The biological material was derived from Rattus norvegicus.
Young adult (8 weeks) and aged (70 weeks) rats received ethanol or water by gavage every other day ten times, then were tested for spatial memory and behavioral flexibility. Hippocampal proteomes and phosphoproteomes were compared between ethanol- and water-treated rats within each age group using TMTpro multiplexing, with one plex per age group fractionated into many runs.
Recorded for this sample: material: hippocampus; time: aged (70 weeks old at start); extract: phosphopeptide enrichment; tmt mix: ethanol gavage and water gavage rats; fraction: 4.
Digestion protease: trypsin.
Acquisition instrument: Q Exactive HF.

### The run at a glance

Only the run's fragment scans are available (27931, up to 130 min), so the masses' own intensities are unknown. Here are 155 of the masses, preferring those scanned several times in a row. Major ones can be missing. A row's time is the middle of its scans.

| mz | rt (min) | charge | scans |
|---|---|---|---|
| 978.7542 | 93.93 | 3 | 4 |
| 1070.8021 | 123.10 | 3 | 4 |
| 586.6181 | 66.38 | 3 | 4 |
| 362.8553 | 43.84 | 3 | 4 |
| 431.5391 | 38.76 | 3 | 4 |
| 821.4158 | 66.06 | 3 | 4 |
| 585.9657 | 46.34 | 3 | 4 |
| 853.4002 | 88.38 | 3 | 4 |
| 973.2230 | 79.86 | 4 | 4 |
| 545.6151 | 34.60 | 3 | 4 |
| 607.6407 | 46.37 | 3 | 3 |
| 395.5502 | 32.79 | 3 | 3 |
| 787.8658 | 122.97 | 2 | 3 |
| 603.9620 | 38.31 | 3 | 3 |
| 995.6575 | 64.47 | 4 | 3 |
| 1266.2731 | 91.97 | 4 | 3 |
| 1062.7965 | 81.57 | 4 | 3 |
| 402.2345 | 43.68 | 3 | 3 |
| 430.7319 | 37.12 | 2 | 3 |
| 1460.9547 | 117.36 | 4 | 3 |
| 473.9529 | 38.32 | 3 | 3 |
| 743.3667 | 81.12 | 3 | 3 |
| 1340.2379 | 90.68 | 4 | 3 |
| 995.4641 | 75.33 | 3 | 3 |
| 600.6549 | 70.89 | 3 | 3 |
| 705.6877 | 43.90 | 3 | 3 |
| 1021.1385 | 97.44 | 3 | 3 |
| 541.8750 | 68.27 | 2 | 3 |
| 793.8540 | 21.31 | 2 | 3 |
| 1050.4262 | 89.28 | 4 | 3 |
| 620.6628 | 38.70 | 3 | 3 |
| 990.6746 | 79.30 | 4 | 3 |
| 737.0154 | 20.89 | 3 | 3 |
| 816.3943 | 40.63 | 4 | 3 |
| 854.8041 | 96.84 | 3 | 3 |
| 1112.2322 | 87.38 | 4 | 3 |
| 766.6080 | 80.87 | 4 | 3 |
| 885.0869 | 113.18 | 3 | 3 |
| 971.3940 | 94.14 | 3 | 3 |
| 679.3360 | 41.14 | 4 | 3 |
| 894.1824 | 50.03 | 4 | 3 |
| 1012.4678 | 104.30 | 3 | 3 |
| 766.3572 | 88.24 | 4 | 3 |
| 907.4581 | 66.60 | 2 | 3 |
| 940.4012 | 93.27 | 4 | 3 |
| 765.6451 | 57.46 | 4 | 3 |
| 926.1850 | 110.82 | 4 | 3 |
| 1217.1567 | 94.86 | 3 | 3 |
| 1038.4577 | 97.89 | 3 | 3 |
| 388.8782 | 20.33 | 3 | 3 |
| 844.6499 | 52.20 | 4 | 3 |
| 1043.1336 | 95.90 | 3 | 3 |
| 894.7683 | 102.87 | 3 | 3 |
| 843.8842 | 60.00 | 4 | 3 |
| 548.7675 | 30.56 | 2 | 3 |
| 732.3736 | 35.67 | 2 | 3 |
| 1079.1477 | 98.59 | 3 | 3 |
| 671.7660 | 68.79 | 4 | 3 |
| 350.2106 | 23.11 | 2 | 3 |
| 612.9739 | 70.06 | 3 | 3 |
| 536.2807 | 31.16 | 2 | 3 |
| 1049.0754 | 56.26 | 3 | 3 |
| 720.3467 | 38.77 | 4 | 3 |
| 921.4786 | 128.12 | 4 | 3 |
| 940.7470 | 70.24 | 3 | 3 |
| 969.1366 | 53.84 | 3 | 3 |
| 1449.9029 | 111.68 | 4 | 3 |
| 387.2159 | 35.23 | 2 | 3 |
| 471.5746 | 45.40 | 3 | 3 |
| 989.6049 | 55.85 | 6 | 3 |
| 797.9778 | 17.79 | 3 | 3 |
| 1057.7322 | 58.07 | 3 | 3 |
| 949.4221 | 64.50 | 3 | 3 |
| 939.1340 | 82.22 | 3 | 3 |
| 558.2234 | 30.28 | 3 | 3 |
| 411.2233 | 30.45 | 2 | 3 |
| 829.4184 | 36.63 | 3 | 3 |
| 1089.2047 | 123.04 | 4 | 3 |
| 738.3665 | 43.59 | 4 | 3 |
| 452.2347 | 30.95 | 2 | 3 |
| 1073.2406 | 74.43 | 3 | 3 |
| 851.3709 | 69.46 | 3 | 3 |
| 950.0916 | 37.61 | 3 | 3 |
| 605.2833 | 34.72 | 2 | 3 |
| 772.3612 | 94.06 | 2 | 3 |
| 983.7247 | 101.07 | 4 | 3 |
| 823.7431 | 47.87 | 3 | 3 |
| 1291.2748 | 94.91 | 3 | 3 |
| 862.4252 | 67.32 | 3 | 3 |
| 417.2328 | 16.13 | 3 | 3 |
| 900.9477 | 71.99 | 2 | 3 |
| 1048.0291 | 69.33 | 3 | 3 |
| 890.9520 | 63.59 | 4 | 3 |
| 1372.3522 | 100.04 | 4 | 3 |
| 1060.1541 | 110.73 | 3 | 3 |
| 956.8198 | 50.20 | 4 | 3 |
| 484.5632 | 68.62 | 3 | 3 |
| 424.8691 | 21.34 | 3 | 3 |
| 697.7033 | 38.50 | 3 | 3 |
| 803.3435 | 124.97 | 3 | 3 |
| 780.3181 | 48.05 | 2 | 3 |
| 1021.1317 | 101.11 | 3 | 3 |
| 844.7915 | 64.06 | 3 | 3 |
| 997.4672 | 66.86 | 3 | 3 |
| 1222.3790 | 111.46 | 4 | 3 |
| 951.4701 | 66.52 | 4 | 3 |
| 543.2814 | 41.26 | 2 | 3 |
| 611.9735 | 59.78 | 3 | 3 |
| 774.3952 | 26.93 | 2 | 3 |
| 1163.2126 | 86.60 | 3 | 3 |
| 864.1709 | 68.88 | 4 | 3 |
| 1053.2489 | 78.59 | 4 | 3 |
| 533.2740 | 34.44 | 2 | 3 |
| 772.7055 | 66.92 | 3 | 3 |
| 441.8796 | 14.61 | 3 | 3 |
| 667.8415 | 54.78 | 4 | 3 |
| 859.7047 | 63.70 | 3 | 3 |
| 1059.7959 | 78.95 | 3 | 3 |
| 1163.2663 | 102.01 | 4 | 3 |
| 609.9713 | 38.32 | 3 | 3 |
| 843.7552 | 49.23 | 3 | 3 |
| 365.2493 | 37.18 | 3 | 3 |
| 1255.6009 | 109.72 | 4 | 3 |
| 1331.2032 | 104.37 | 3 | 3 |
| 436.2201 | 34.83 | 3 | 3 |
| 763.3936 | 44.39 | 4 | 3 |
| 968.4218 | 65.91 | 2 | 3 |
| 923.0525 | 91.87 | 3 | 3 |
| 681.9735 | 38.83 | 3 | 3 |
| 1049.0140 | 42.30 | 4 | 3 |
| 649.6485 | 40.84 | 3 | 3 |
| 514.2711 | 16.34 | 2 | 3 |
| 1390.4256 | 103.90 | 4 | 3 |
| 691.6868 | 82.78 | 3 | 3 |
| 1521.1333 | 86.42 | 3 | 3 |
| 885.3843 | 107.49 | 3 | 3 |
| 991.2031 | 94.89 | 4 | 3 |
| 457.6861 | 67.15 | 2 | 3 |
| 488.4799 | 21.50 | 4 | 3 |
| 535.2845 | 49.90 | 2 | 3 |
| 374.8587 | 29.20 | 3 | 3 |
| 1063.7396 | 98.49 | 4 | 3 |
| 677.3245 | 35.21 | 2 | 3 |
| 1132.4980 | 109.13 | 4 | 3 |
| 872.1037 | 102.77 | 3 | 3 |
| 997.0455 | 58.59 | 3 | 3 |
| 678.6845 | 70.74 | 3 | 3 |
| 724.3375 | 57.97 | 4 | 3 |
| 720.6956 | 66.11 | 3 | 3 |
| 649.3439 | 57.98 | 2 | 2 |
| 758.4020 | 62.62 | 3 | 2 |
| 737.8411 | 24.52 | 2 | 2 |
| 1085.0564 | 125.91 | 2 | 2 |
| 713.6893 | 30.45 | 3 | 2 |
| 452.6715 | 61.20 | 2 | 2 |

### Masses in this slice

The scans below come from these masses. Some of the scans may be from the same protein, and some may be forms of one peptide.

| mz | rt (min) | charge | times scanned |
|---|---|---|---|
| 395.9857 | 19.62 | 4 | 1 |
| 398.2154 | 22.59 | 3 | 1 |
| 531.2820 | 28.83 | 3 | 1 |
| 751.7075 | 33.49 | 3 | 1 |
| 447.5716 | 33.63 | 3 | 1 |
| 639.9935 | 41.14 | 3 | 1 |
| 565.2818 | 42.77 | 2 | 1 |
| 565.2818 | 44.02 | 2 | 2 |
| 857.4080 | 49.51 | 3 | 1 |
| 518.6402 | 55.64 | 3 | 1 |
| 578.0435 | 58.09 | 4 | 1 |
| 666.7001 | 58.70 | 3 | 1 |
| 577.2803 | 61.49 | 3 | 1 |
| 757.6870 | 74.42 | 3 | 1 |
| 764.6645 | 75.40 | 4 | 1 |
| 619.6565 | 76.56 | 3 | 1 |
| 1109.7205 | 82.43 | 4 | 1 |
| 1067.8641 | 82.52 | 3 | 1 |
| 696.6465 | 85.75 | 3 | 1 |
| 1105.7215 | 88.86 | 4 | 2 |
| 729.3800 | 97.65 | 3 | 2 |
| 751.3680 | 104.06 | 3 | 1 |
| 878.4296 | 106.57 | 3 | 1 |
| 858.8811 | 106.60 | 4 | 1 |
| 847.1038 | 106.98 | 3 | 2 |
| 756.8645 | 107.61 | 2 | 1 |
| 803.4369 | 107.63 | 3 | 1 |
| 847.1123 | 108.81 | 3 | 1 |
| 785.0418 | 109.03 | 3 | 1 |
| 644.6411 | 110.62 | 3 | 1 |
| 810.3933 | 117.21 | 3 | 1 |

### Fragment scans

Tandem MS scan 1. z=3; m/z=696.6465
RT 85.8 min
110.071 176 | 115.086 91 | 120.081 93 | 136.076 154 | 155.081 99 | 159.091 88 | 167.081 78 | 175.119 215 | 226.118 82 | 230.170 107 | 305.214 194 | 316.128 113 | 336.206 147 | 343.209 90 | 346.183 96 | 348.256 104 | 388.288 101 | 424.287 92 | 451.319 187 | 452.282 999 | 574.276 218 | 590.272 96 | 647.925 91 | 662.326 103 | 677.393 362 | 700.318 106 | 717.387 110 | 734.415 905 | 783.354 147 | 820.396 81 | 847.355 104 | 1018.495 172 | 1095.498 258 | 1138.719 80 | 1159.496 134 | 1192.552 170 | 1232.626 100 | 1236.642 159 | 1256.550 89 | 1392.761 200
Fragment annotation:
- 120.081: imm. F
- 155.081: int(GP)
- 175.119: y1
- 226.118: int(PQ)
- 305.214: tag ion
- 346.183: y3
- 424.287: a1
- 452.282: b1
- 574.276: y5
- 677.393: b3
- 700.318: y7-H3PO4
- 717.387: b4-NH3
- 734.415: b4
- 847.355: y8-H3PO4
- 1159.496: y11-H3PO4
- 1256.550: y12-H3PO4
First choice: (+304.21)-FPQGPPSQM(+15.99)GS(+79.97)PMGNR
Certainty: probable

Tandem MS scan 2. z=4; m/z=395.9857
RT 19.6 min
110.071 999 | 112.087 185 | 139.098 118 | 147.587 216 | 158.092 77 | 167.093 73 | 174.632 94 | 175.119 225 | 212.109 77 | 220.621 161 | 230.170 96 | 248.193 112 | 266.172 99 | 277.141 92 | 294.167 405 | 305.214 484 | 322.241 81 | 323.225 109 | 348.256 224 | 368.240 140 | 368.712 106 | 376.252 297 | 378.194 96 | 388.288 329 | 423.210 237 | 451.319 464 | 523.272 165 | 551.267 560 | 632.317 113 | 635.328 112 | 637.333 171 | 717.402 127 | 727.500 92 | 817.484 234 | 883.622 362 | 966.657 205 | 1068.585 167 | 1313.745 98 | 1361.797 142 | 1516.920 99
Fragment annotation:
- 110.071: imm. H
- 112.087: imm. R-NH3
- 147.587: b2 2+
- 212.109: b3 2+
- 266.172: a2
- 277.141: b2-NH3
- 294.167: b2
- 305.214: tag ion
- 423.210: b3
- 451.319: y1
- 523.272: a4
- 551.267: b4
- 883.622: y2
- 966.657: y3-CH4SO
First choice: RHEQM(+15.99)K(+304.21)K(+304.21)
Certainty: secure

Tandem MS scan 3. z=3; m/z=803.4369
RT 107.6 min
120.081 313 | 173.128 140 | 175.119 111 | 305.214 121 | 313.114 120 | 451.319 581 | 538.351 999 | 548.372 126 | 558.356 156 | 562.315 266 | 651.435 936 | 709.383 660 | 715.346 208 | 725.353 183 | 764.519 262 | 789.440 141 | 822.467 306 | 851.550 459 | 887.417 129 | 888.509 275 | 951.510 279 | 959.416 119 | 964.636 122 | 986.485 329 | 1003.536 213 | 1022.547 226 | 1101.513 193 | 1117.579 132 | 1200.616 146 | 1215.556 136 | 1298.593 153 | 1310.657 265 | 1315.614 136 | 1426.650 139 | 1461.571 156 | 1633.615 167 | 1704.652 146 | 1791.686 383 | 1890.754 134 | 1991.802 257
Fragment annotation: no ion series assigned
First choice: none found

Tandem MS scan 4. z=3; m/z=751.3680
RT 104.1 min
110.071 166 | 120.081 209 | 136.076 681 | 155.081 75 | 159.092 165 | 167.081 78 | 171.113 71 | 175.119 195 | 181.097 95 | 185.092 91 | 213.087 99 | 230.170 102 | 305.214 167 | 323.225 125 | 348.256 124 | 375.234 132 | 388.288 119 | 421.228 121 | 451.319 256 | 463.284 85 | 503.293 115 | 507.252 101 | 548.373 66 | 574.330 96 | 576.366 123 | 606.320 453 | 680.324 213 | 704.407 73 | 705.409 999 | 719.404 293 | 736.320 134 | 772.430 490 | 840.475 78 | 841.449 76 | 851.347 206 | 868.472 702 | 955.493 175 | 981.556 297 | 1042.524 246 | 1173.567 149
Fragment annotation:
- 136.076: imm. Y
- 175.119: y1
- 305.214: tag ion
- 375.234: y3
- 421.228: y8-H3PO4 2+
- 463.284: b2
- 503.293: y4
- 548.373: a3
- 574.330: y5
- 576.366: b3
- 705.409: b4
- 772.430: y7
- 840.475: a5
- 841.449: y8-H3PO4
- 868.472: b5
- 955.493: y9-H3PO4
- 981.556: b6
- 1042.524: y10-H3PO4
- 1173.567: y11-H3PO4
First choice: (+304.21)-GTLEYLMSNS(+79.97)PTAQSLR
Certainty: secure

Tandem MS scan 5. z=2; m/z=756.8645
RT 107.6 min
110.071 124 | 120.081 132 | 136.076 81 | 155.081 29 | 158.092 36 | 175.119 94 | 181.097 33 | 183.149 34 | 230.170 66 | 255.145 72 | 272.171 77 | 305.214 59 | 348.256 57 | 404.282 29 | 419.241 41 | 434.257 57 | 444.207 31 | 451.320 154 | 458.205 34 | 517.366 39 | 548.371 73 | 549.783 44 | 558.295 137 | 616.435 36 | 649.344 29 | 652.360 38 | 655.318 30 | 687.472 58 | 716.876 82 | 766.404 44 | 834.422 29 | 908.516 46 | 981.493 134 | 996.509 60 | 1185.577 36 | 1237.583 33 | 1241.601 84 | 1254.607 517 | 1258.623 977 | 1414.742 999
Fragment annotation:
- 120.081: imm. F
- 158.092: y1-NH3
- 175.119: y1
- 255.145: y2-NH3
- 272.171: y2
- 305.214: tag ion
- 419.241: y3
- 434.257: b1
- 649.344: y5-H3PO4
- 652.360: b3
- 766.404: b4
- 834.422: y7-H3PO4
- 981.493: y8-H3PO4
- 996.509: b6-H3PO4
First choice: (+304.21)-EFANFT(+79.97)FPR
Certainty: secure

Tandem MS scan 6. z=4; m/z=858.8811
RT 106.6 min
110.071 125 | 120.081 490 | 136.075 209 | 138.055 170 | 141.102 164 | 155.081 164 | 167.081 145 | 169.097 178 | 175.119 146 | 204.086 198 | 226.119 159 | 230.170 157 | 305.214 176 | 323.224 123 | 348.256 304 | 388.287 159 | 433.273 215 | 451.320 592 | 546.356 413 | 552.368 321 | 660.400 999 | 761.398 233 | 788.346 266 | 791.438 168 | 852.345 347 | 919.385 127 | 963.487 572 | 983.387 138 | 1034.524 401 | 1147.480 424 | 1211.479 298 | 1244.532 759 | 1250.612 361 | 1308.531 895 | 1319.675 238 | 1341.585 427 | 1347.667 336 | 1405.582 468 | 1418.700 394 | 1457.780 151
Fragment annotation:
- 120.081: imm. F
- 141.102: int(PA-CO)
- 155.081: int(GP)
- 169.097: int(PA)
- 175.119: y1
- 226.119: int(PAG)
- 305.214: tag ion
- 433.273: b2
- 546.356: b3
- 660.400: b4
- 788.346: y7-CH4SO
- 791.438: b5
- 852.345: y7
- 919.385: y8-CH4SO
- 963.487: b7
- 983.387: y8
- 1034.524: b8
- 1147.480: y10-CH4SO
- 1211.479: y10
- 1244.532: y11-CH4SO
- 1250.612: b10-H3PO4
- 1308.531: y11
- 1341.585: y12-CH4SO
- 1347.667: b11-H3PO4
- 1405.582: y12
- 1418.700: b12-H3PO4
First choice: (+304.21)-GAINMGDAFS(+79.97)PAPAGTQGPPPMMGMNM(+15.99)NNR
Certainty: favoured
Alternatives: (+304.21)-GAINMGDAFS(+79.97)PAPAGTQGPPPMMGM(+15.99)NMNNR - outside chance

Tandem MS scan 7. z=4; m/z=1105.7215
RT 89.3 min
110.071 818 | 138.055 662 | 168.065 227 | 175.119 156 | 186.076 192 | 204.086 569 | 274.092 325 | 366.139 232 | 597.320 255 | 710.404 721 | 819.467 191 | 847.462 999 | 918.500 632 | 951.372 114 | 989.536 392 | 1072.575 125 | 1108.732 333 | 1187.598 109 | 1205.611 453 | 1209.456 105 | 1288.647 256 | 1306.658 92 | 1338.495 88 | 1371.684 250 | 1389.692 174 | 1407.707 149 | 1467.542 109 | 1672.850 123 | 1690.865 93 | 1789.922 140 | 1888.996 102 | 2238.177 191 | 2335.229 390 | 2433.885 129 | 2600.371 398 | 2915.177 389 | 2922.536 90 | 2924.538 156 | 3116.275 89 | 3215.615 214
Fragment annotation:
- 110.071: imm. H
- 175.119: y1
- 597.320: b2
- 710.404: b3
- 819.467: a4
- 847.462: b4
- 918.500: b5
- 951.372: y7
- 989.536: b6
- 1072.575: b7-H2O
- 1187.598: b8-H2O
- 1205.611: b8
- 1209.456: y9
- 1288.647: b9-H2O
- 1306.658: b9
- 1338.495: y10
- 1389.692: b10-H2O
- 1407.707: b10
- 1467.542: y11
- 1672.850: b13-H2O
- 1690.865: b13
- 1789.922: b14
- 1888.996: b15
- 2433.885: y19-H3PO4
- 2915.177: y24-H3PO4
First choice: (+304.21)-YELHAATDTTPSVVVHVC(+57.02)ES(+79.97)DQEEEEEEEEEMER
Certainty: probable

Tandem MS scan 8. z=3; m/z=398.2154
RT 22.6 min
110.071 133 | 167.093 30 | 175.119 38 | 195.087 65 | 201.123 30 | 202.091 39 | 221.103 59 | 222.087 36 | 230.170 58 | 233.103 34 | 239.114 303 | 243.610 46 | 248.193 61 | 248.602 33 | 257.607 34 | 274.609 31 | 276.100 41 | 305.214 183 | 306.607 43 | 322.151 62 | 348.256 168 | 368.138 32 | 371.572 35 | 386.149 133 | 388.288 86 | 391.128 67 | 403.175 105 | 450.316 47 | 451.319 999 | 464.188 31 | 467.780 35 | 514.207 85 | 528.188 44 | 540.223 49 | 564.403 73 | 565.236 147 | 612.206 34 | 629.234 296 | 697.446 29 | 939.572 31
Fragment annotation:
- 110.071: imm. H
- 221.103: b2-H2O
- 239.114: b2
- 248.602: b4-H2O 2+
- 257.607: b4 2+
- 276.100: int(M(+15.99)Q)
- 305.214: tag ion
- 306.607: b5-NH3 2+
- 322.151: b3-CH4SO
- 368.138: b3-H2O
- 386.149: b3
- 391.128: int(M(+15.99)QD)
- 451.319: y1
- 514.207: b4
- 528.188: int(HM(+15.99)QD)
- 564.403: y2
- 565.236: b5-CH4SO
- 612.206: b5-NH3
- 629.234: b5
First choice: THM(+15.99)QDLK(+304.21)
Certainty: secure

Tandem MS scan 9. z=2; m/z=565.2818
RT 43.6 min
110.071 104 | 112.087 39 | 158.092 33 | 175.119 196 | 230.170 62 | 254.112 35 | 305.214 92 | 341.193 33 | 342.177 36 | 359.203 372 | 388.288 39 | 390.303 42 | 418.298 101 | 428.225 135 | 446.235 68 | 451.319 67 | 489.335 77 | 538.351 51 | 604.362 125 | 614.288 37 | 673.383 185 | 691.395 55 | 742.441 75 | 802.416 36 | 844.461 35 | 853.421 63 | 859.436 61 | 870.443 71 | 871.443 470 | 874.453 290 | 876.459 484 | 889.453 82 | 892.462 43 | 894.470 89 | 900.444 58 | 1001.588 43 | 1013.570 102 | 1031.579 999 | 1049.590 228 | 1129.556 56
Fragment annotation:
- 112.087: imm. R-NH3
- 158.092: y1-NH3
- 175.119: y1
- 305.214: tag ion
- 341.193: y3-H2O
- 342.177: y3-NH3
- 359.203: y3
- 390.303: a1
- 418.298: b1
- 428.225: y4-H3PO4
- 489.335: b2
- 604.362: b3
- 614.288: y6-H3PO4
- 673.383: b4-H3PO4
- 1129.556: precursor
First choice: (+304.21)-LADS(+79.97)PSR
Certainty: secure

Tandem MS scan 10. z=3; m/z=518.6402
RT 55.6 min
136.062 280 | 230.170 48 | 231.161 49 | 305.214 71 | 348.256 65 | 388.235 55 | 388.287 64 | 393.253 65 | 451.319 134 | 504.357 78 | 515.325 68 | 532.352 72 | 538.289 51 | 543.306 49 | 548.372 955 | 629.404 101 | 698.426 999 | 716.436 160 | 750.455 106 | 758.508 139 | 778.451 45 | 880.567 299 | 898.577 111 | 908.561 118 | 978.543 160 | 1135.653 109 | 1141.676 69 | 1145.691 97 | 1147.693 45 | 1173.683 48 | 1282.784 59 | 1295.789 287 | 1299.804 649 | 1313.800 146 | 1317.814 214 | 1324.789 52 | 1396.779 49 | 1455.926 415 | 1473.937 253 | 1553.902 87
Fragment annotation:
- 231.161: b1 2+
- 305.214: tag ion
- 451.319: y1
- 504.357: a2
- 515.325: b2-NH3
- 532.352: b2
- 548.372: y2
- 629.404: b3
- 698.426: b4-H3PO4
- 758.508: y4
- 908.561: b6-H3PO4
- 1553.902: precursor
First choice: (+304.21)-RAPS(+79.97)PIPK(+304.21)
Certainty: secure

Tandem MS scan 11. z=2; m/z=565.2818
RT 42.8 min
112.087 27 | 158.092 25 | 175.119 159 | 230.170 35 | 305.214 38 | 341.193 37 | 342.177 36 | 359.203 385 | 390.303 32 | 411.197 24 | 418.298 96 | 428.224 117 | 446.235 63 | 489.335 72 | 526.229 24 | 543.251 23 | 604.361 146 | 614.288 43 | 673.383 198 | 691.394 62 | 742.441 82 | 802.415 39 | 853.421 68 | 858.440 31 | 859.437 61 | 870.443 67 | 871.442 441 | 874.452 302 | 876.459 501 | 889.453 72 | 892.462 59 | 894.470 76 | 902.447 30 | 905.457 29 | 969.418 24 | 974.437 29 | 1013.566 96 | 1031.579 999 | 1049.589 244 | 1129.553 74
Same precursor as scan 9. Shared peaks include that scan's b1, b2, b3, y1 and y3.
Fragment annotation:
- 112.087: imm. R-NH3
- 158.092: y1-NH3
- 175.119: y1
- 305.214: tag ion
- 341.193: y3-H2O
- 342.177: y3-NH3
- 359.203: y3
- 390.303: a1
- 418.298: b1
- 428.224: y4-H3PO4
- 489.335: b2
- 543.251: y5-H3PO4
- 604.361: b3
- 614.288: y6-H3PO4
- 673.383: b4-H3PO4
- 1129.553: precursor
First choice: (+304.21)-LADS(+79.97)PSR
Certainty: secure

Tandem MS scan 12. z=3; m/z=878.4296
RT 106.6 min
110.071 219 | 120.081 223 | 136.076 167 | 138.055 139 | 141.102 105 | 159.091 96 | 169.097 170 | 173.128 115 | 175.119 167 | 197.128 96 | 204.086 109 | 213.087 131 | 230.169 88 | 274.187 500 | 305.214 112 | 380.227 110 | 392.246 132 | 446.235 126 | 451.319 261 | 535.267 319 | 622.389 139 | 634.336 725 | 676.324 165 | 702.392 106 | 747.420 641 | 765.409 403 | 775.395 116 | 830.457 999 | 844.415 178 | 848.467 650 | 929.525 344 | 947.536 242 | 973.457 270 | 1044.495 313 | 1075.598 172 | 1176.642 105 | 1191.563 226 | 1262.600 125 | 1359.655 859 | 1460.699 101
Fragment annotation:
- 120.081: imm. F
- 141.102: int(PA-CO)
- 169.097: int(PA)
- 175.119: y1
- 274.187: y2
- 305.214: tag ion
- 392.246: a1
- 446.235: y4
- 535.267: b2
- 634.336: b3
- 676.324: y6
- 747.420: b4
- 775.395: y7
- 830.457: b5-H2O
- 844.415: y8-H3PO4
- 848.467: b5
- 929.525: b6-H2O
- 947.536: b6
- 973.457: y9-H3PO4
- 1044.495: y10-H3PO4
- 1075.598: b7
- 1176.642: b8
- 1191.563: y11-H3PO4
- 1262.600: y12-H3PO4
- 1359.655: y13-H3PO4
- 1460.699: y14-H3PO4
First choice: (+304.21)-N(+0.98)DVITVQTPAFAES(+79.97)VTEGDVR
Certainty: probable

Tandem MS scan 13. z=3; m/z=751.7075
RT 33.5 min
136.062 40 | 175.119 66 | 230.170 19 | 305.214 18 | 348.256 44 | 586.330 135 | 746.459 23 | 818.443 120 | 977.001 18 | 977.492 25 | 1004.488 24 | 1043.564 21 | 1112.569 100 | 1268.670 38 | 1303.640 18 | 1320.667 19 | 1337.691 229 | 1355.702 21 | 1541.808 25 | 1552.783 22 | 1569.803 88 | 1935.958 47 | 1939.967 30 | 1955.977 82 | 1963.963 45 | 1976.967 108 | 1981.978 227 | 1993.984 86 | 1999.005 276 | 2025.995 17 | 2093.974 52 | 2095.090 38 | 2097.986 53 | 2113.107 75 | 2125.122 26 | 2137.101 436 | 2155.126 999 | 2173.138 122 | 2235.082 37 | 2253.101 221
Fragment annotation:
- 175.119: y1
- 305.214: tag ion
- 348.256: a1
- 586.330: y6
- 818.443: b6
- 1043.564: b8-H3PO4
- 1112.569: y12
- 1268.670: y13
- 1337.691: y14-H3PO4
- 1569.803: b14-H3PO4
- 2253.101: precursor
First choice: (+304.21)-AGGGRDS(+79.97)RPASAAEPGGSLR
Certainty: probable

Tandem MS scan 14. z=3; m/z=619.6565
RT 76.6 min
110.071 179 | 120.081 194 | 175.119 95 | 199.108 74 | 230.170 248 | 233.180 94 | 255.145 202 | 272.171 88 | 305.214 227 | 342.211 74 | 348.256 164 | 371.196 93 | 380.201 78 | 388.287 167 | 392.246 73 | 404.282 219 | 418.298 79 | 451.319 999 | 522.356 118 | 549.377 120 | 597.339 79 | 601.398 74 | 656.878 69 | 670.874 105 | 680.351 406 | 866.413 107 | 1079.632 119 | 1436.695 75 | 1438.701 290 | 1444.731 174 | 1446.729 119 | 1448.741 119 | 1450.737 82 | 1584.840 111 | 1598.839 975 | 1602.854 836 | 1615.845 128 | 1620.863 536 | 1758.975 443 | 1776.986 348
Fragment annotation:
- 120.081: imm. F
- 175.119: y1
- 255.145: y2-NH3
- 272.171: y2
- 305.214: tag ion
- 392.246: b1
- 597.339: b6-H3PO4 2+
- 670.874: b7-H3PO4 2+
- 680.351: y5
- 866.413: y7
- 1079.632: b5-H3PO4
First choice: (+304.21)-SK(+304.21)S(+79.97)ADNFFPR
Certainty: probable

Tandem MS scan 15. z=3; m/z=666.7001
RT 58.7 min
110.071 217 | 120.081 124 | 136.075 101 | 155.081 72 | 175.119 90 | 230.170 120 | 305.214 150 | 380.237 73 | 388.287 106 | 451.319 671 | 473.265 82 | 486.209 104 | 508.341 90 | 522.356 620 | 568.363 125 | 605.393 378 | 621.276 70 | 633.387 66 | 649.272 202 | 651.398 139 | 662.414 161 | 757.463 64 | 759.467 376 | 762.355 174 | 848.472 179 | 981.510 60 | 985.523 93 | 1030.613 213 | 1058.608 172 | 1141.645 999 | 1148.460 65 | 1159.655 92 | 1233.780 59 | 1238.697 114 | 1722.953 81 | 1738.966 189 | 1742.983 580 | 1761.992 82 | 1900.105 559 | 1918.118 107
Fragment annotation:
- 155.081: int(PG)
- 305.214: tag ion
- 380.237: y5 2+
- 451.319: y1
- 473.265: b5 2+
- 508.341: y2
- 605.393: y3
- 662.414: y4
- 759.467: y5
- 848.472: b4
- 1030.613: a6
- 1058.608: b6
- 1141.645: b7-H3PO4
- 1238.697: b8-H3PO4
First choice: (+304.21)-RQVC(+57.02)PLT(+79.97)PGPGK(+304.21)
Certainty: secure

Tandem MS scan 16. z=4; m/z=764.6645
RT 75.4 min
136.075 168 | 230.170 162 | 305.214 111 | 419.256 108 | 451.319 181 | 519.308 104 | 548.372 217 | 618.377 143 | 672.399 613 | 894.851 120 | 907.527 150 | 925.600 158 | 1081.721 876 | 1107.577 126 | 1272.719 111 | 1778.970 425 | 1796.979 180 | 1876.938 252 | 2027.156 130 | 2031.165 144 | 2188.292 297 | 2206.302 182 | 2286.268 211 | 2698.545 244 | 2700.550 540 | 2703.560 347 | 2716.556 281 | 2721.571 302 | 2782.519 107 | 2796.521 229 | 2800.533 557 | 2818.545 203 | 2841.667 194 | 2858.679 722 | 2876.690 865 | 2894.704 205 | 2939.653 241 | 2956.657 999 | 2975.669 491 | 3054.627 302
Fragment annotation:
- 305.214: tag ion
- 419.256: b1
- 451.319: y1
- 672.399: b4-H3PO4
- 1081.721: y4
- 1876.938: b15-H3PO4
- 2188.292: y15-H3PO4
- 2286.268: y15
First choice: (+304.21)-NLGT(+79.97)PTSSTPRPSIT(+79.97)PTK(+304.21)K(+304.21)
Certainty: outside chance
Alternatives: (+304.21)-NLGT(+79.97)PTSST(+79.97)PRPSITPTK(+304.21)K(+304.21) - outside chance; (+304.21)-NLGT(+79.97)PTSSTPRPS(+79.97)ITPTK(+304.21)K(+304.21) - outside chance; (+304.21)-NLGT(+79.97)PTS(+79.97)STPRPSITPTK(+304.21)K(+304.21) - outside chance

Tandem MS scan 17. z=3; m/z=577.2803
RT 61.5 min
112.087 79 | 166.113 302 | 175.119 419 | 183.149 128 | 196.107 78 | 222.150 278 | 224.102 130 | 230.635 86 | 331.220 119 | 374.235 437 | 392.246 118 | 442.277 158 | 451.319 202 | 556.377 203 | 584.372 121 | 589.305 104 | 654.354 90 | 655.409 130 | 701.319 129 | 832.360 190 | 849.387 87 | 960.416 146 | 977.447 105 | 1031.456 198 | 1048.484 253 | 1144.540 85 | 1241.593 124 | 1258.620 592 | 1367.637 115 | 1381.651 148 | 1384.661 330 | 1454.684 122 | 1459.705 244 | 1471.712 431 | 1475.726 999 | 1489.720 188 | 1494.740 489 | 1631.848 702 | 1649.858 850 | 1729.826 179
Fragment annotation:
- 112.087: imm. R-NH3
- 166.113: y2 2+
- 175.119: y1
- 230.635: y3 2+
- 331.220: y2
- 584.372: b3-H3PO4
- 589.305: y4
- 654.354: a3
- 655.409: b4-H3PO4
- 701.319: y5-NH3
- 832.360: y6-NH3
- 849.387: y6
- 960.416: y7-NH3
- 977.447: y7
- 1031.456: y8-NH3
- 1048.484: y8
- 1144.540: y9-NH3
- 1241.593: y10-NH3
- 1258.620: y10
- 1729.826: precursor
First choice: (+304.21)-S(+79.97)PLAQMEEERR
Certainty: secure

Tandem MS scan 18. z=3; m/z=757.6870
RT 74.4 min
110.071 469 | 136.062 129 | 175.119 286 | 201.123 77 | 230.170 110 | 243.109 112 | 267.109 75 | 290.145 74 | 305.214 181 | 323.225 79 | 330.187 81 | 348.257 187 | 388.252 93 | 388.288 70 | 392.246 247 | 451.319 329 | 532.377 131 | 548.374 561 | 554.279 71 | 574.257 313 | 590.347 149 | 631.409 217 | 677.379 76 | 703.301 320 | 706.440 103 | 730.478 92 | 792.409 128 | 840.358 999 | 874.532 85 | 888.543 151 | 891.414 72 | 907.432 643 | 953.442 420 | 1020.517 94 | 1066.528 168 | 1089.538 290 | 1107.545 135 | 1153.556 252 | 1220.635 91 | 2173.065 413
Fragment annotation:
- 110.071: imm. H
- 175.119: y1
- 201.123: int(IS)
- 267.109: int(HE)
- 290.145: y2
- 305.214: tag ion
- 392.246: b1
- 574.257: y5-H3PO4
- 590.347: b3
- 677.379: b4
- 703.301: y6-H3PO4
- 792.409: b5
- 840.358: y7-H3PO4
- 891.414: y16-H3PO4 2+
- 907.432: b6
- 953.442: y8-H3PO4
- 1020.517: b7
- 1066.528: y9-H3PO4
- 1089.538: b8-H2O
- 1107.545: b8
- 1153.556: y10-H3PO4
- 1220.635: b9
First choice: (+304.21)-SPTSDDISLLHESQS(+79.97)DR
Certainty: favoured
Alternatives: (+304.21)-SPTSDDISLLHES(+79.97)QSDR - outside chance

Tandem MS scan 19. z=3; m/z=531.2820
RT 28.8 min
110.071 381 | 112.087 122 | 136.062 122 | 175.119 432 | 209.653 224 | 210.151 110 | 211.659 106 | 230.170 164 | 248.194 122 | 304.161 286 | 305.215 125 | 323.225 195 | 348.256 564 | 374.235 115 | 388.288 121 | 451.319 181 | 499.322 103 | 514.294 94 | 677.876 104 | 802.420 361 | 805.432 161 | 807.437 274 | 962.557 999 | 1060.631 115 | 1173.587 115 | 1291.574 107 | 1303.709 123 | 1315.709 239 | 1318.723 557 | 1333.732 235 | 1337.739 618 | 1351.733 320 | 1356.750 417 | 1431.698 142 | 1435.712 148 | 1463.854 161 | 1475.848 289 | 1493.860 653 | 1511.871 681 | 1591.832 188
Fragment annotation:
- 112.087: imm. R-NH3
- 175.119: y1
- 304.161: y2
- 305.215: tag ion
- 962.557: y5
- 1591.832: precursor
First choice: (+304.21)-GST(+79.97)PK(+304.21)EER
Certainty: uncertain
Alternatives: (+304.21)-GS(+79.97)TPK(+304.21)EER - outside chance

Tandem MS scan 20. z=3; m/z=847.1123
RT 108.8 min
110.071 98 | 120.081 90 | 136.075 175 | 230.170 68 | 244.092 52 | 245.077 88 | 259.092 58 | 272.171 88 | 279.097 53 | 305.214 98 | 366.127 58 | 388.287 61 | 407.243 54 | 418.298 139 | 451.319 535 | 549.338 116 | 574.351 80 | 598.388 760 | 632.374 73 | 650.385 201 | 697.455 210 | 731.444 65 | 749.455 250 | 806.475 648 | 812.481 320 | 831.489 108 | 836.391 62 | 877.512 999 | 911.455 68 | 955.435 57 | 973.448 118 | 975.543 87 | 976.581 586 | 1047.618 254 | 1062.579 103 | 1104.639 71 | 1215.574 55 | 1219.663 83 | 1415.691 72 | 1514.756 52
Fragment annotation:
- 110.071: imm. H
- 136.075: imm. Y
- 272.171: y2
- 305.214: tag ion
- 574.351: b3-H3PO4
- 836.391: y7
- 911.455: b6
- 955.435: y8-H2O
- 973.448: y8
- 1215.574: y10
- 1415.691: y12
- 1514.756: y13
First choice: (+304.21)-SLS(+79.97)PAAIVTVELHYEQGSPR isolated at M+1
Certainty: uncertain
Alternatives: (+304.21)-S(+79.97)LSPAAIVTVELHYEQGSPR isolated at M+1 - outside chance

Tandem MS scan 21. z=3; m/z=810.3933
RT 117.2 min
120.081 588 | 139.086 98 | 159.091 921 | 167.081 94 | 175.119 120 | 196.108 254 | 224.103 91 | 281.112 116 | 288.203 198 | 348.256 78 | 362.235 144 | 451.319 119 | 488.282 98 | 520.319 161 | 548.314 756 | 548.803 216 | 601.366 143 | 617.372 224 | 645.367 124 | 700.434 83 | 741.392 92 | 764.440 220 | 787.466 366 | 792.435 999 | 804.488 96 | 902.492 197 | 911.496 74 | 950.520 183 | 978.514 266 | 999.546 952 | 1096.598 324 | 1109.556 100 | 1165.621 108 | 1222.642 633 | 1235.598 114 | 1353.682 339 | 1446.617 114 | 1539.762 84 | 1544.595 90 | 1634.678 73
Fragment annotation:
- 120.081: imm. F
- 159.091: imm. W
- 175.119: y1
- 288.203: y2
- 362.235: b1
- 488.282: y4
- 520.319: a2
- 548.314: b2
- 548.803: y10 2+
- 601.366: y5
- 617.372: a3
- 645.367: b3
- 700.434: y6
- 764.440: a4
- 787.466: y7
- 792.435: b4
- 902.492: y8
- 950.520: a5
- 978.514: b5
- 999.546: y9
- 1096.598: y10
- 1109.556: b6
- 1165.621: y11-H3PO4
- 1222.642: y12-H3PO4
- 1235.598: b8-H3PO4
- 1353.682: y13-H3PO4
- 1539.762: y14-H3PO4
First choice: (+304.21)-GWPFWMGS(+79.97)PPDSVLAELR
Certainty: secure

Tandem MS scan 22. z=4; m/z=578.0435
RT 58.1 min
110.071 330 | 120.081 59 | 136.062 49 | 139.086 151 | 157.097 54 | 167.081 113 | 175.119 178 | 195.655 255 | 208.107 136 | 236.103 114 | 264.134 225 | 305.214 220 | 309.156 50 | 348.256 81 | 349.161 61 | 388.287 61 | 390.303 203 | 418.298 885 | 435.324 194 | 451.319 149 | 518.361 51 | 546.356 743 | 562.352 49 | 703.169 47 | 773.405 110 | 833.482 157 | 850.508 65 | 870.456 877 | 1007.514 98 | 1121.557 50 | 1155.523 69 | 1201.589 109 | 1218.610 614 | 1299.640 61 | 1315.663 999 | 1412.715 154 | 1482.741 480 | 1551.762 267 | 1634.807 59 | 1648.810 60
Fragment annotation:
- 110.071: imm. H
- 120.081: imm. F
- 175.119: y1
- 305.214: tag ion
- 309.156: int(PPN)
- 349.161: int(PNH)
- 390.303: a1
- 418.298: b1
- 518.361: a2
- 546.356: b2
- 773.405: y6
- 870.456: y7
- 1007.514: y8
- 1121.557: y9
- 1201.589: y10-NH3
- 1218.610: y10
- 1315.663: y11
- 1412.715: y12
First choice: (+304.21)-IQPSS(+79.97)PPPNHPSNHLFR
Certainty: probable
Alternatives: (+304.21)-IQPS(+79.97)SPPPNHPSNHLFR - outside chance

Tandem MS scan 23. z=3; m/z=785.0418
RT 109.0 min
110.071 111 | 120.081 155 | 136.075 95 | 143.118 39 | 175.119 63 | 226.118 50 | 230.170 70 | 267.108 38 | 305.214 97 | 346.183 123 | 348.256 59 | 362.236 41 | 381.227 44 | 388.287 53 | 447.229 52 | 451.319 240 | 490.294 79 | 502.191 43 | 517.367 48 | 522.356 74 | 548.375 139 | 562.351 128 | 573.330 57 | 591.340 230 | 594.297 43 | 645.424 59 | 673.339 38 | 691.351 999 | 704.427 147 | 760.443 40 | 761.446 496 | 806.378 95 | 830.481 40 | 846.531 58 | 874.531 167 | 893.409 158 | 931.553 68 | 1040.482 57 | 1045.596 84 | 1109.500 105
Fragment annotation:
- 120.081: imm. F
- 175.119: y1
- 305.214: tag ion
- 346.183: y4
- 362.236: b1
- 447.229: y5
- 490.294: b2
- 573.330: b3-H2O
- 591.340: b3
- 594.297: y6
- 673.339: y7-H2O
- 691.351: y7
- 704.427: b4
- 761.446: b5
- 806.378: y8
- 846.531: a6
- 874.531: b6
- 893.409: y9
- 931.553: b7
- 1040.482: y10
- 1045.596: b8
- 1109.500: y11-H3PO4
First choice: (+304.21)-GQTLGLGNTS(+79.97)FSDPFTGGGR
Certainty: probable
Alternatives: (+304.21)-GQTLGLGNT(+79.97)SFSDPFTGGGR - outside chance

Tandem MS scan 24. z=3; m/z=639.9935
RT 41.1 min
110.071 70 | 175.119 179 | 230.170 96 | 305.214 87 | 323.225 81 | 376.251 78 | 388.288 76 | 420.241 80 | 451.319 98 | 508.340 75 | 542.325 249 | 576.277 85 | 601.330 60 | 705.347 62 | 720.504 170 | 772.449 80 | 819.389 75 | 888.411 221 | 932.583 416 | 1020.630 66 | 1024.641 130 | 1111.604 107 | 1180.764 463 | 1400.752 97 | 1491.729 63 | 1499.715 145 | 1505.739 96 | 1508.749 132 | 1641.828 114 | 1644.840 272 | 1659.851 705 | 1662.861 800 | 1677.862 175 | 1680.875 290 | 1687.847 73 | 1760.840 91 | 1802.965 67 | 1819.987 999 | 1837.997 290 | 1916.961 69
Fragment annotation:
- 175.119: y1
- 305.214: tag ion
- 420.241: b1
- 705.347: b4
- 720.504: y3
- 819.389: b5
- 888.411: b6-H3PO4
- 932.583: y5
- 1400.752: y10-H3PO4
First choice: (+304.21)-DNGNNS(+79.97)PDK(+304.21)IR
Certainty: secure

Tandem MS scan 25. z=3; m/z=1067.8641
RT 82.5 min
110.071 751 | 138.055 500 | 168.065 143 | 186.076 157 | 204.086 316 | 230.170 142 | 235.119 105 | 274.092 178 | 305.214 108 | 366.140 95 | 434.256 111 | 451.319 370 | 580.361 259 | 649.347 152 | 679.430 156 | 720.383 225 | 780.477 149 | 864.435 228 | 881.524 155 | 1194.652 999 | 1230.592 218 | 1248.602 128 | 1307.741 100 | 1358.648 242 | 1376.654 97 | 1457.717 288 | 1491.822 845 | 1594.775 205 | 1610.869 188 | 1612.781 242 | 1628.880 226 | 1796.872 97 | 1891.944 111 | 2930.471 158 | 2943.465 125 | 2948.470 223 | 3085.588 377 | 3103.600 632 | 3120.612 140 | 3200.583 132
Fragment annotation:
- 110.071: imm. H
- 235.119: int(HP)
- 305.214: tag ion
- 434.256: b1
- 451.319: y1
- 580.361: y2
- 649.347: b3
- 679.430: y3
- 720.383: b4
- 780.477: y4
- 864.435: b6
- 881.524: y5
- 1194.652: y8
- 1248.602: b10-H3PO4
- 1307.741: y9
- 1376.654: b11-H3PO4
- 1491.822: y11
- 1610.869: y12-H2O
- 1612.781: b13-H3PO4
- 1628.880: y12
- 1796.872: b15-H3PO4
First choice: (+304.21)-ENTAGSS(+79.97)SLDQVHPSLPSETTVEK(+304.21)
Certainty: uncertain
Alternatives: (+304.21)-ENTAGSSS(+79.97)LDQVHPSLPSETTVEK(+304.21) - uncertain

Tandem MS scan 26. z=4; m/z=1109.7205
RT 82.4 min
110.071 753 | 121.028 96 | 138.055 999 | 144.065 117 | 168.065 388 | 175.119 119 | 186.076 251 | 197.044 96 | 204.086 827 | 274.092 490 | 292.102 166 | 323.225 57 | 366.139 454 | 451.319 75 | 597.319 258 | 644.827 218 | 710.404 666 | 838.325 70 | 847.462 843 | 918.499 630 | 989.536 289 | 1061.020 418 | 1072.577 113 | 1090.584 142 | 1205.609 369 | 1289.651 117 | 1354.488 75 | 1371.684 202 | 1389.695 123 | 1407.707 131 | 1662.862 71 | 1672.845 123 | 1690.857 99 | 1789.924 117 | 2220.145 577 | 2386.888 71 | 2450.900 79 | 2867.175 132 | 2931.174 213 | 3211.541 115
Compared with scan 7, this peptide measures about 16.00 Da heavier. The peaks in common include that scan's b4, b5, b6, b8, b10, b13, b14 and y1. Moved by the same mass: that scan's y10 to 1354.488.
Fragment annotation:
- 110.071: imm. H
- 175.119: y1
- 597.319: b2
- 644.827: b9-H2O 2+
- 710.404: b3
- 838.325: y6
- 847.462: b4
- 918.499: b5
- 989.536: b6
- 1072.577: b7-H2O
- 1090.584: b7
- 1205.609: b8
- 1354.488: y10
- 1389.695: b10-H2O
- 1407.707: b10
- 1662.862: a13
- 1672.845: b13-H2O
- 1690.857: b13
- 1789.924: b14
- 2931.174: y24-H3PO4
First choice: (+304.21)-YELHAATDTTPSVVVHVC(+57.02)ES(+79.97)DQEEEEEEEEEM(+15.99)ER
Certainty: probable

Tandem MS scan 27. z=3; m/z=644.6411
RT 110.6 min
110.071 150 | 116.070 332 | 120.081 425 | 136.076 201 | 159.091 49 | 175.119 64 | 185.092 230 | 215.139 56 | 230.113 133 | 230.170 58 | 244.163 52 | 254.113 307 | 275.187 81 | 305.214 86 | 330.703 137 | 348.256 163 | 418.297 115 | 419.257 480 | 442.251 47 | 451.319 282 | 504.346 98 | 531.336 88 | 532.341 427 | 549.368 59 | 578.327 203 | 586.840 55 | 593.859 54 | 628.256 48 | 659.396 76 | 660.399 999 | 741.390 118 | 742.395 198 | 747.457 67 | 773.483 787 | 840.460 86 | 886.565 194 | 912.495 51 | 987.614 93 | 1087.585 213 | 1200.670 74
Fragment annotation:
- 116.070: y1
- 185.092: y2-H3PO4
- 215.139: int(LT)
- 230.113: int(TQ)
- 305.214: tag ion
- 419.257: b1
- 504.346: a2
- 532.341: b2
- 660.399: b3
- 773.483: b4
- 886.565: b5
- 987.614: b6
First choice: (+304.21)-NLQLLTQASTDC(+57.02)S(+79.97)P
Certainty: probable
Alternatives: (+304.21)-NLQLLTQAS(+79.97)TDC(+57.02)SP - outside chance; (+304.21)-NLQLLTQAST(+79.97)DC(+57.02)SP - outside chance

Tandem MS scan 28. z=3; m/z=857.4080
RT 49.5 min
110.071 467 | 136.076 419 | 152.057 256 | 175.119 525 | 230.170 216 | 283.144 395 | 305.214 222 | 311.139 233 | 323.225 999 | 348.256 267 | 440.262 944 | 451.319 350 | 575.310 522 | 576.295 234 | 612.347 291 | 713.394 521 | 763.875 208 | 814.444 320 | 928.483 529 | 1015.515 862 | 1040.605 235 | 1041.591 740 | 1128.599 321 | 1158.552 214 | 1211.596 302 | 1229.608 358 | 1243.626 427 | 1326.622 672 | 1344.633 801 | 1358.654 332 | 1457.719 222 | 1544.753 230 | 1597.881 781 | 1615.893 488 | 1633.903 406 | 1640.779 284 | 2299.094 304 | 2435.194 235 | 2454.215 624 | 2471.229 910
Fragment annotation:
- 110.071: imm. H
- 175.119: y1
- 305.214: tag ion
- 311.139: y5-H2O 2+
- 440.262: y4-H3PO4
- 612.347: y6-H3PO4
- 713.394: y7-H3PO4
- 763.875: b12-H2O 2+
- 814.444: y8-H3PO4
- 928.483: y9-H3PO4
- 1015.515: y10-H3PO4
- 1128.599: y11-H3PO4
- 1211.596: b9-H2O
- 1229.608: b9
- 1243.626: y12-H3PO4
- 1326.622: b10-H2O
- 1344.633: b10
- 1358.654: y13-H3PO4
- 1457.719: b11
- 1544.753: b12
- 1640.779: b13-H2O
First choice: (+304.21)-EAGLSQSHDDLSNTTATPS(+79.97)VR
Certainty: probable
Alternatives: (+304.21)-EAGLSQSHDDLSNTTAT(+79.97)PSVR - outside chance

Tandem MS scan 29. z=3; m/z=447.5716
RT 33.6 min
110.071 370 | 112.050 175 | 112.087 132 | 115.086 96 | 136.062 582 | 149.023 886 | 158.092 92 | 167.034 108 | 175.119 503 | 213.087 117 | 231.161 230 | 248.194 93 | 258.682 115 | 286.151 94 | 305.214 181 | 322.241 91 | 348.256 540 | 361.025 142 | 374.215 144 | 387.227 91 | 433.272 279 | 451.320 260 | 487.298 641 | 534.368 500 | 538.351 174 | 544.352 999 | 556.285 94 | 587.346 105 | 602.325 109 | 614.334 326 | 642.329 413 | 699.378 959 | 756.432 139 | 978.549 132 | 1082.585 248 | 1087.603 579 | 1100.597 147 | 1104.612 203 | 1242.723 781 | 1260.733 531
Fragment annotation: no ion series assigned
First choice: none found

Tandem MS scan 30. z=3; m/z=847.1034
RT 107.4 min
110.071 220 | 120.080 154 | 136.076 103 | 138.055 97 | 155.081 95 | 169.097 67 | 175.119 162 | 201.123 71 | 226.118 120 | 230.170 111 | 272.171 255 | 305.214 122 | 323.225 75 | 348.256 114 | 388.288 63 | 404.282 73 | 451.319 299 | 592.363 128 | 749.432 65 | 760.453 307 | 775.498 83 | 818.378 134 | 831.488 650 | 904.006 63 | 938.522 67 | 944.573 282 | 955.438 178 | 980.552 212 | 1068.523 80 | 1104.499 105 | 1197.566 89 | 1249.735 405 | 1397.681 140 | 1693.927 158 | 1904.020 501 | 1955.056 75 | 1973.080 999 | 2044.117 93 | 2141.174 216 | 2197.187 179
Fragment annotation:
- 110.071: imm. H
- 136.076: imm. Y
- 175.119: y1
- 272.171: y2
- 305.214: tag ion
- 592.363: b3
- 760.453: b5
- 818.378: y7-H3PO4
- 831.488: b6
- 944.573: b7
- 955.438: y8-H3PO4
- 1068.523: y9-H3PO4
- 1197.566: y10-H3PO4
- 1397.681: y12-H3PO4
First choice: (+304.21)-SLSPAAIVTVELHYEQGS(+79.97)PR isolated at M+1
Certainty: probable

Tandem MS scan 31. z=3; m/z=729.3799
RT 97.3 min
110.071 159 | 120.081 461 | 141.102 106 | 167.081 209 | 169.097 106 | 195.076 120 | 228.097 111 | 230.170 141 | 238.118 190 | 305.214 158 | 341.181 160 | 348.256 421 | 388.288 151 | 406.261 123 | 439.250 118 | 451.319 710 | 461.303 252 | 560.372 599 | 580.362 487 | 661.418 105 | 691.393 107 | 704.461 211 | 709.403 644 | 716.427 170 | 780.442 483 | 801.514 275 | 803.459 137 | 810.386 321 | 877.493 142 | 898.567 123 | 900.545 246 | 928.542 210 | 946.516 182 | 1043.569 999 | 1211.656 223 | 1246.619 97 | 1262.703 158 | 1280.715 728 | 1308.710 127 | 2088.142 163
Fragment annotation: no ion series assigned
First choice: no peptide assigned

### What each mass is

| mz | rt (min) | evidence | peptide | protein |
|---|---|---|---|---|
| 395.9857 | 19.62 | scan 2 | RHEQM(+15.99)K(+304.21)K(+304.21) | Septin7 |
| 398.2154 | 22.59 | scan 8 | THM(+15.99)QDLK(+304.21) | Septin7 (or a close relative) |
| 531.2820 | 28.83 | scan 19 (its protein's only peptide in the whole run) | (+304.21)-GST(+79.97)PK(+304.21)EER (site uncertain) | Ctdspl2 (rests on one peptide) |
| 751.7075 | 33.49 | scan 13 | (+304.21)-AGGGRDS(+79.97)RPASAAEPGGSLR | C2cd2l |
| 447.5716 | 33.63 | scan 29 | not assigned | - |
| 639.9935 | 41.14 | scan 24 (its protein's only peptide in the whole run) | (+304.21)-DNGNNS(+79.97)PDK(+304.21)IR | Phtf1 (rests on one peptide) |
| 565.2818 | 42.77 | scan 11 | (+304.21)-LADS(+79.97)PSR | C2cd2l |
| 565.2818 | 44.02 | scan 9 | (+304.21)-LADS(+79.97)PSR | C2cd2l |
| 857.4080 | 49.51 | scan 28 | (+304.21)-EAGLSQSHDDLSNTTATPS(+79.97)VR (site uncertain) | C2cd2l |
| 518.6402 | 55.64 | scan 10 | (+304.21)-RAPS(+79.97)PIPK(+304.21) | Ubac1 |
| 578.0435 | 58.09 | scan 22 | (+304.21)-IQPSS(+79.97)PPPNHPSNHLFR (site uncertain) | Sik3 |
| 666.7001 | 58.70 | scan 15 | (+304.21)-RQVC(+57.02)PLT(+79.97)PGPGK(+304.21) | C2cd2l |
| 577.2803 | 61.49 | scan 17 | (+304.21)-S(+79.97)PLAQMEEERR | Septin7 |
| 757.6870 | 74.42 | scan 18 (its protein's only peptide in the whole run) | (+304.21)-SPTSDDISLLHESQS(+79.97)DR (site uncertain) | Rnf11 (rests on one peptide) |
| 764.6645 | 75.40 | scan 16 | (+304.21)-NLGT(+79.97)PTSSTPRPSIT(+79.97)PTK(+304.21)K(+304.21) (only a guess) | C2cd2l, if the peptide is right |
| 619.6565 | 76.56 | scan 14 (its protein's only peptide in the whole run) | (+304.21)-SK(+304.21)S(+79.97)ADNFFPR | Stac (rests on one peptide) |
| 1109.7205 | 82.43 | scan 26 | (+304.21)-YELHAATDTTPSVVVHVC(+57.02)ES(+79.97)DQEEEEEEEEEM(+15.99)ER | Rcan1 |
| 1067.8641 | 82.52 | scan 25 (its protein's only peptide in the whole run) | (+304.21)-ENTAGSS(+79.97)SLDQVHPSLPSETTVEK(+304.21) (site uncertain) | Pja2 (rests on one peptide) |
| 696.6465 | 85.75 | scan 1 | (+304.21)-FPQGPPSQM(+15.99)GS(+79.97)PMGNR | Pspc1 |
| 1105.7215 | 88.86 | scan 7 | (+304.21)-YELHAATDTTPSVVVHVC(+57.02)ES(+79.97)DQEEEEEEEEEMER | Rcan1 |
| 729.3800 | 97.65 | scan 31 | not assigned | - |
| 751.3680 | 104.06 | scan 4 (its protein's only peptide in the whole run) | (+304.21)-GTLEYLMSNS(+79.97)PTAQSLR | Agtpbp1 (rests on one peptide) |
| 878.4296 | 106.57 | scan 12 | (+304.21)-N(+0.98)DVITVQTPAFAES(+79.97)VTEGDVR | Dlst |
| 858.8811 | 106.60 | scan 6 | (+304.21)-GAINMGDAFS(+79.97)PAPAGTQGPPPMMGMNM(+15.99)NNR (site uncertain) | Pspc1 |
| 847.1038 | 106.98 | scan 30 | (+304.21)-SLSPAAIVTVELHYEQGS(+79.97)PR isolated at M+1 | C2cd2l |
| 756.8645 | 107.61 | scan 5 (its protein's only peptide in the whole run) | (+304.21)-EFANFT(+79.97)FPR | Snx27 (rests on one peptide) |
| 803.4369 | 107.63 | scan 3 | not assigned | - |
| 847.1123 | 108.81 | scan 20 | (+304.21)-SLS(+79.97)PAAIVTVELHYEQGSPR isolated at M+1 (only a guess) | C2cd2l, if the peptide is right |
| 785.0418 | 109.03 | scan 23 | (+304.21)-GQTLGLGNTS(+79.97)FSDPFTGGGR (site uncertain) | Plaa |
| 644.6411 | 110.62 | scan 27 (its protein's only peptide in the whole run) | (+304.21)-NLQLLTQASTDC(+57.02)S(+79.97)P (site uncertain) | Samd12 (rests on one peptide) |
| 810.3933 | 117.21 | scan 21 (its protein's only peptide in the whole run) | (+304.21)-GWPFWMGS(+79.97)PPDSVLAELR | Rusc2 (rests on one peptide) |

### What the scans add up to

- Scans 1 and 6: 2 peptides of Paraspeckle component 1 (Pspc1, Q4KLH4). These scans cover residues 399-428 and 466-481 of its 522 residues.
- Scans 2, 8 and 17: 3 peptides of Septin-7 (Septin7, Q9WVC0). These scans cover residues 291-297, 333-343 and 381-387 of its 436 residues. 1 of the peptides could also come from a close relative.
- Scans 9, 11, 13, 15, 28 and 30: 5 peptides of C2CD2-like (C2cd2l, F7EUW3). These scans cover residues 42-61, 382-413, 462-468 and 658-678 of its 708 residues. Scans 16 and 20 may belong here too.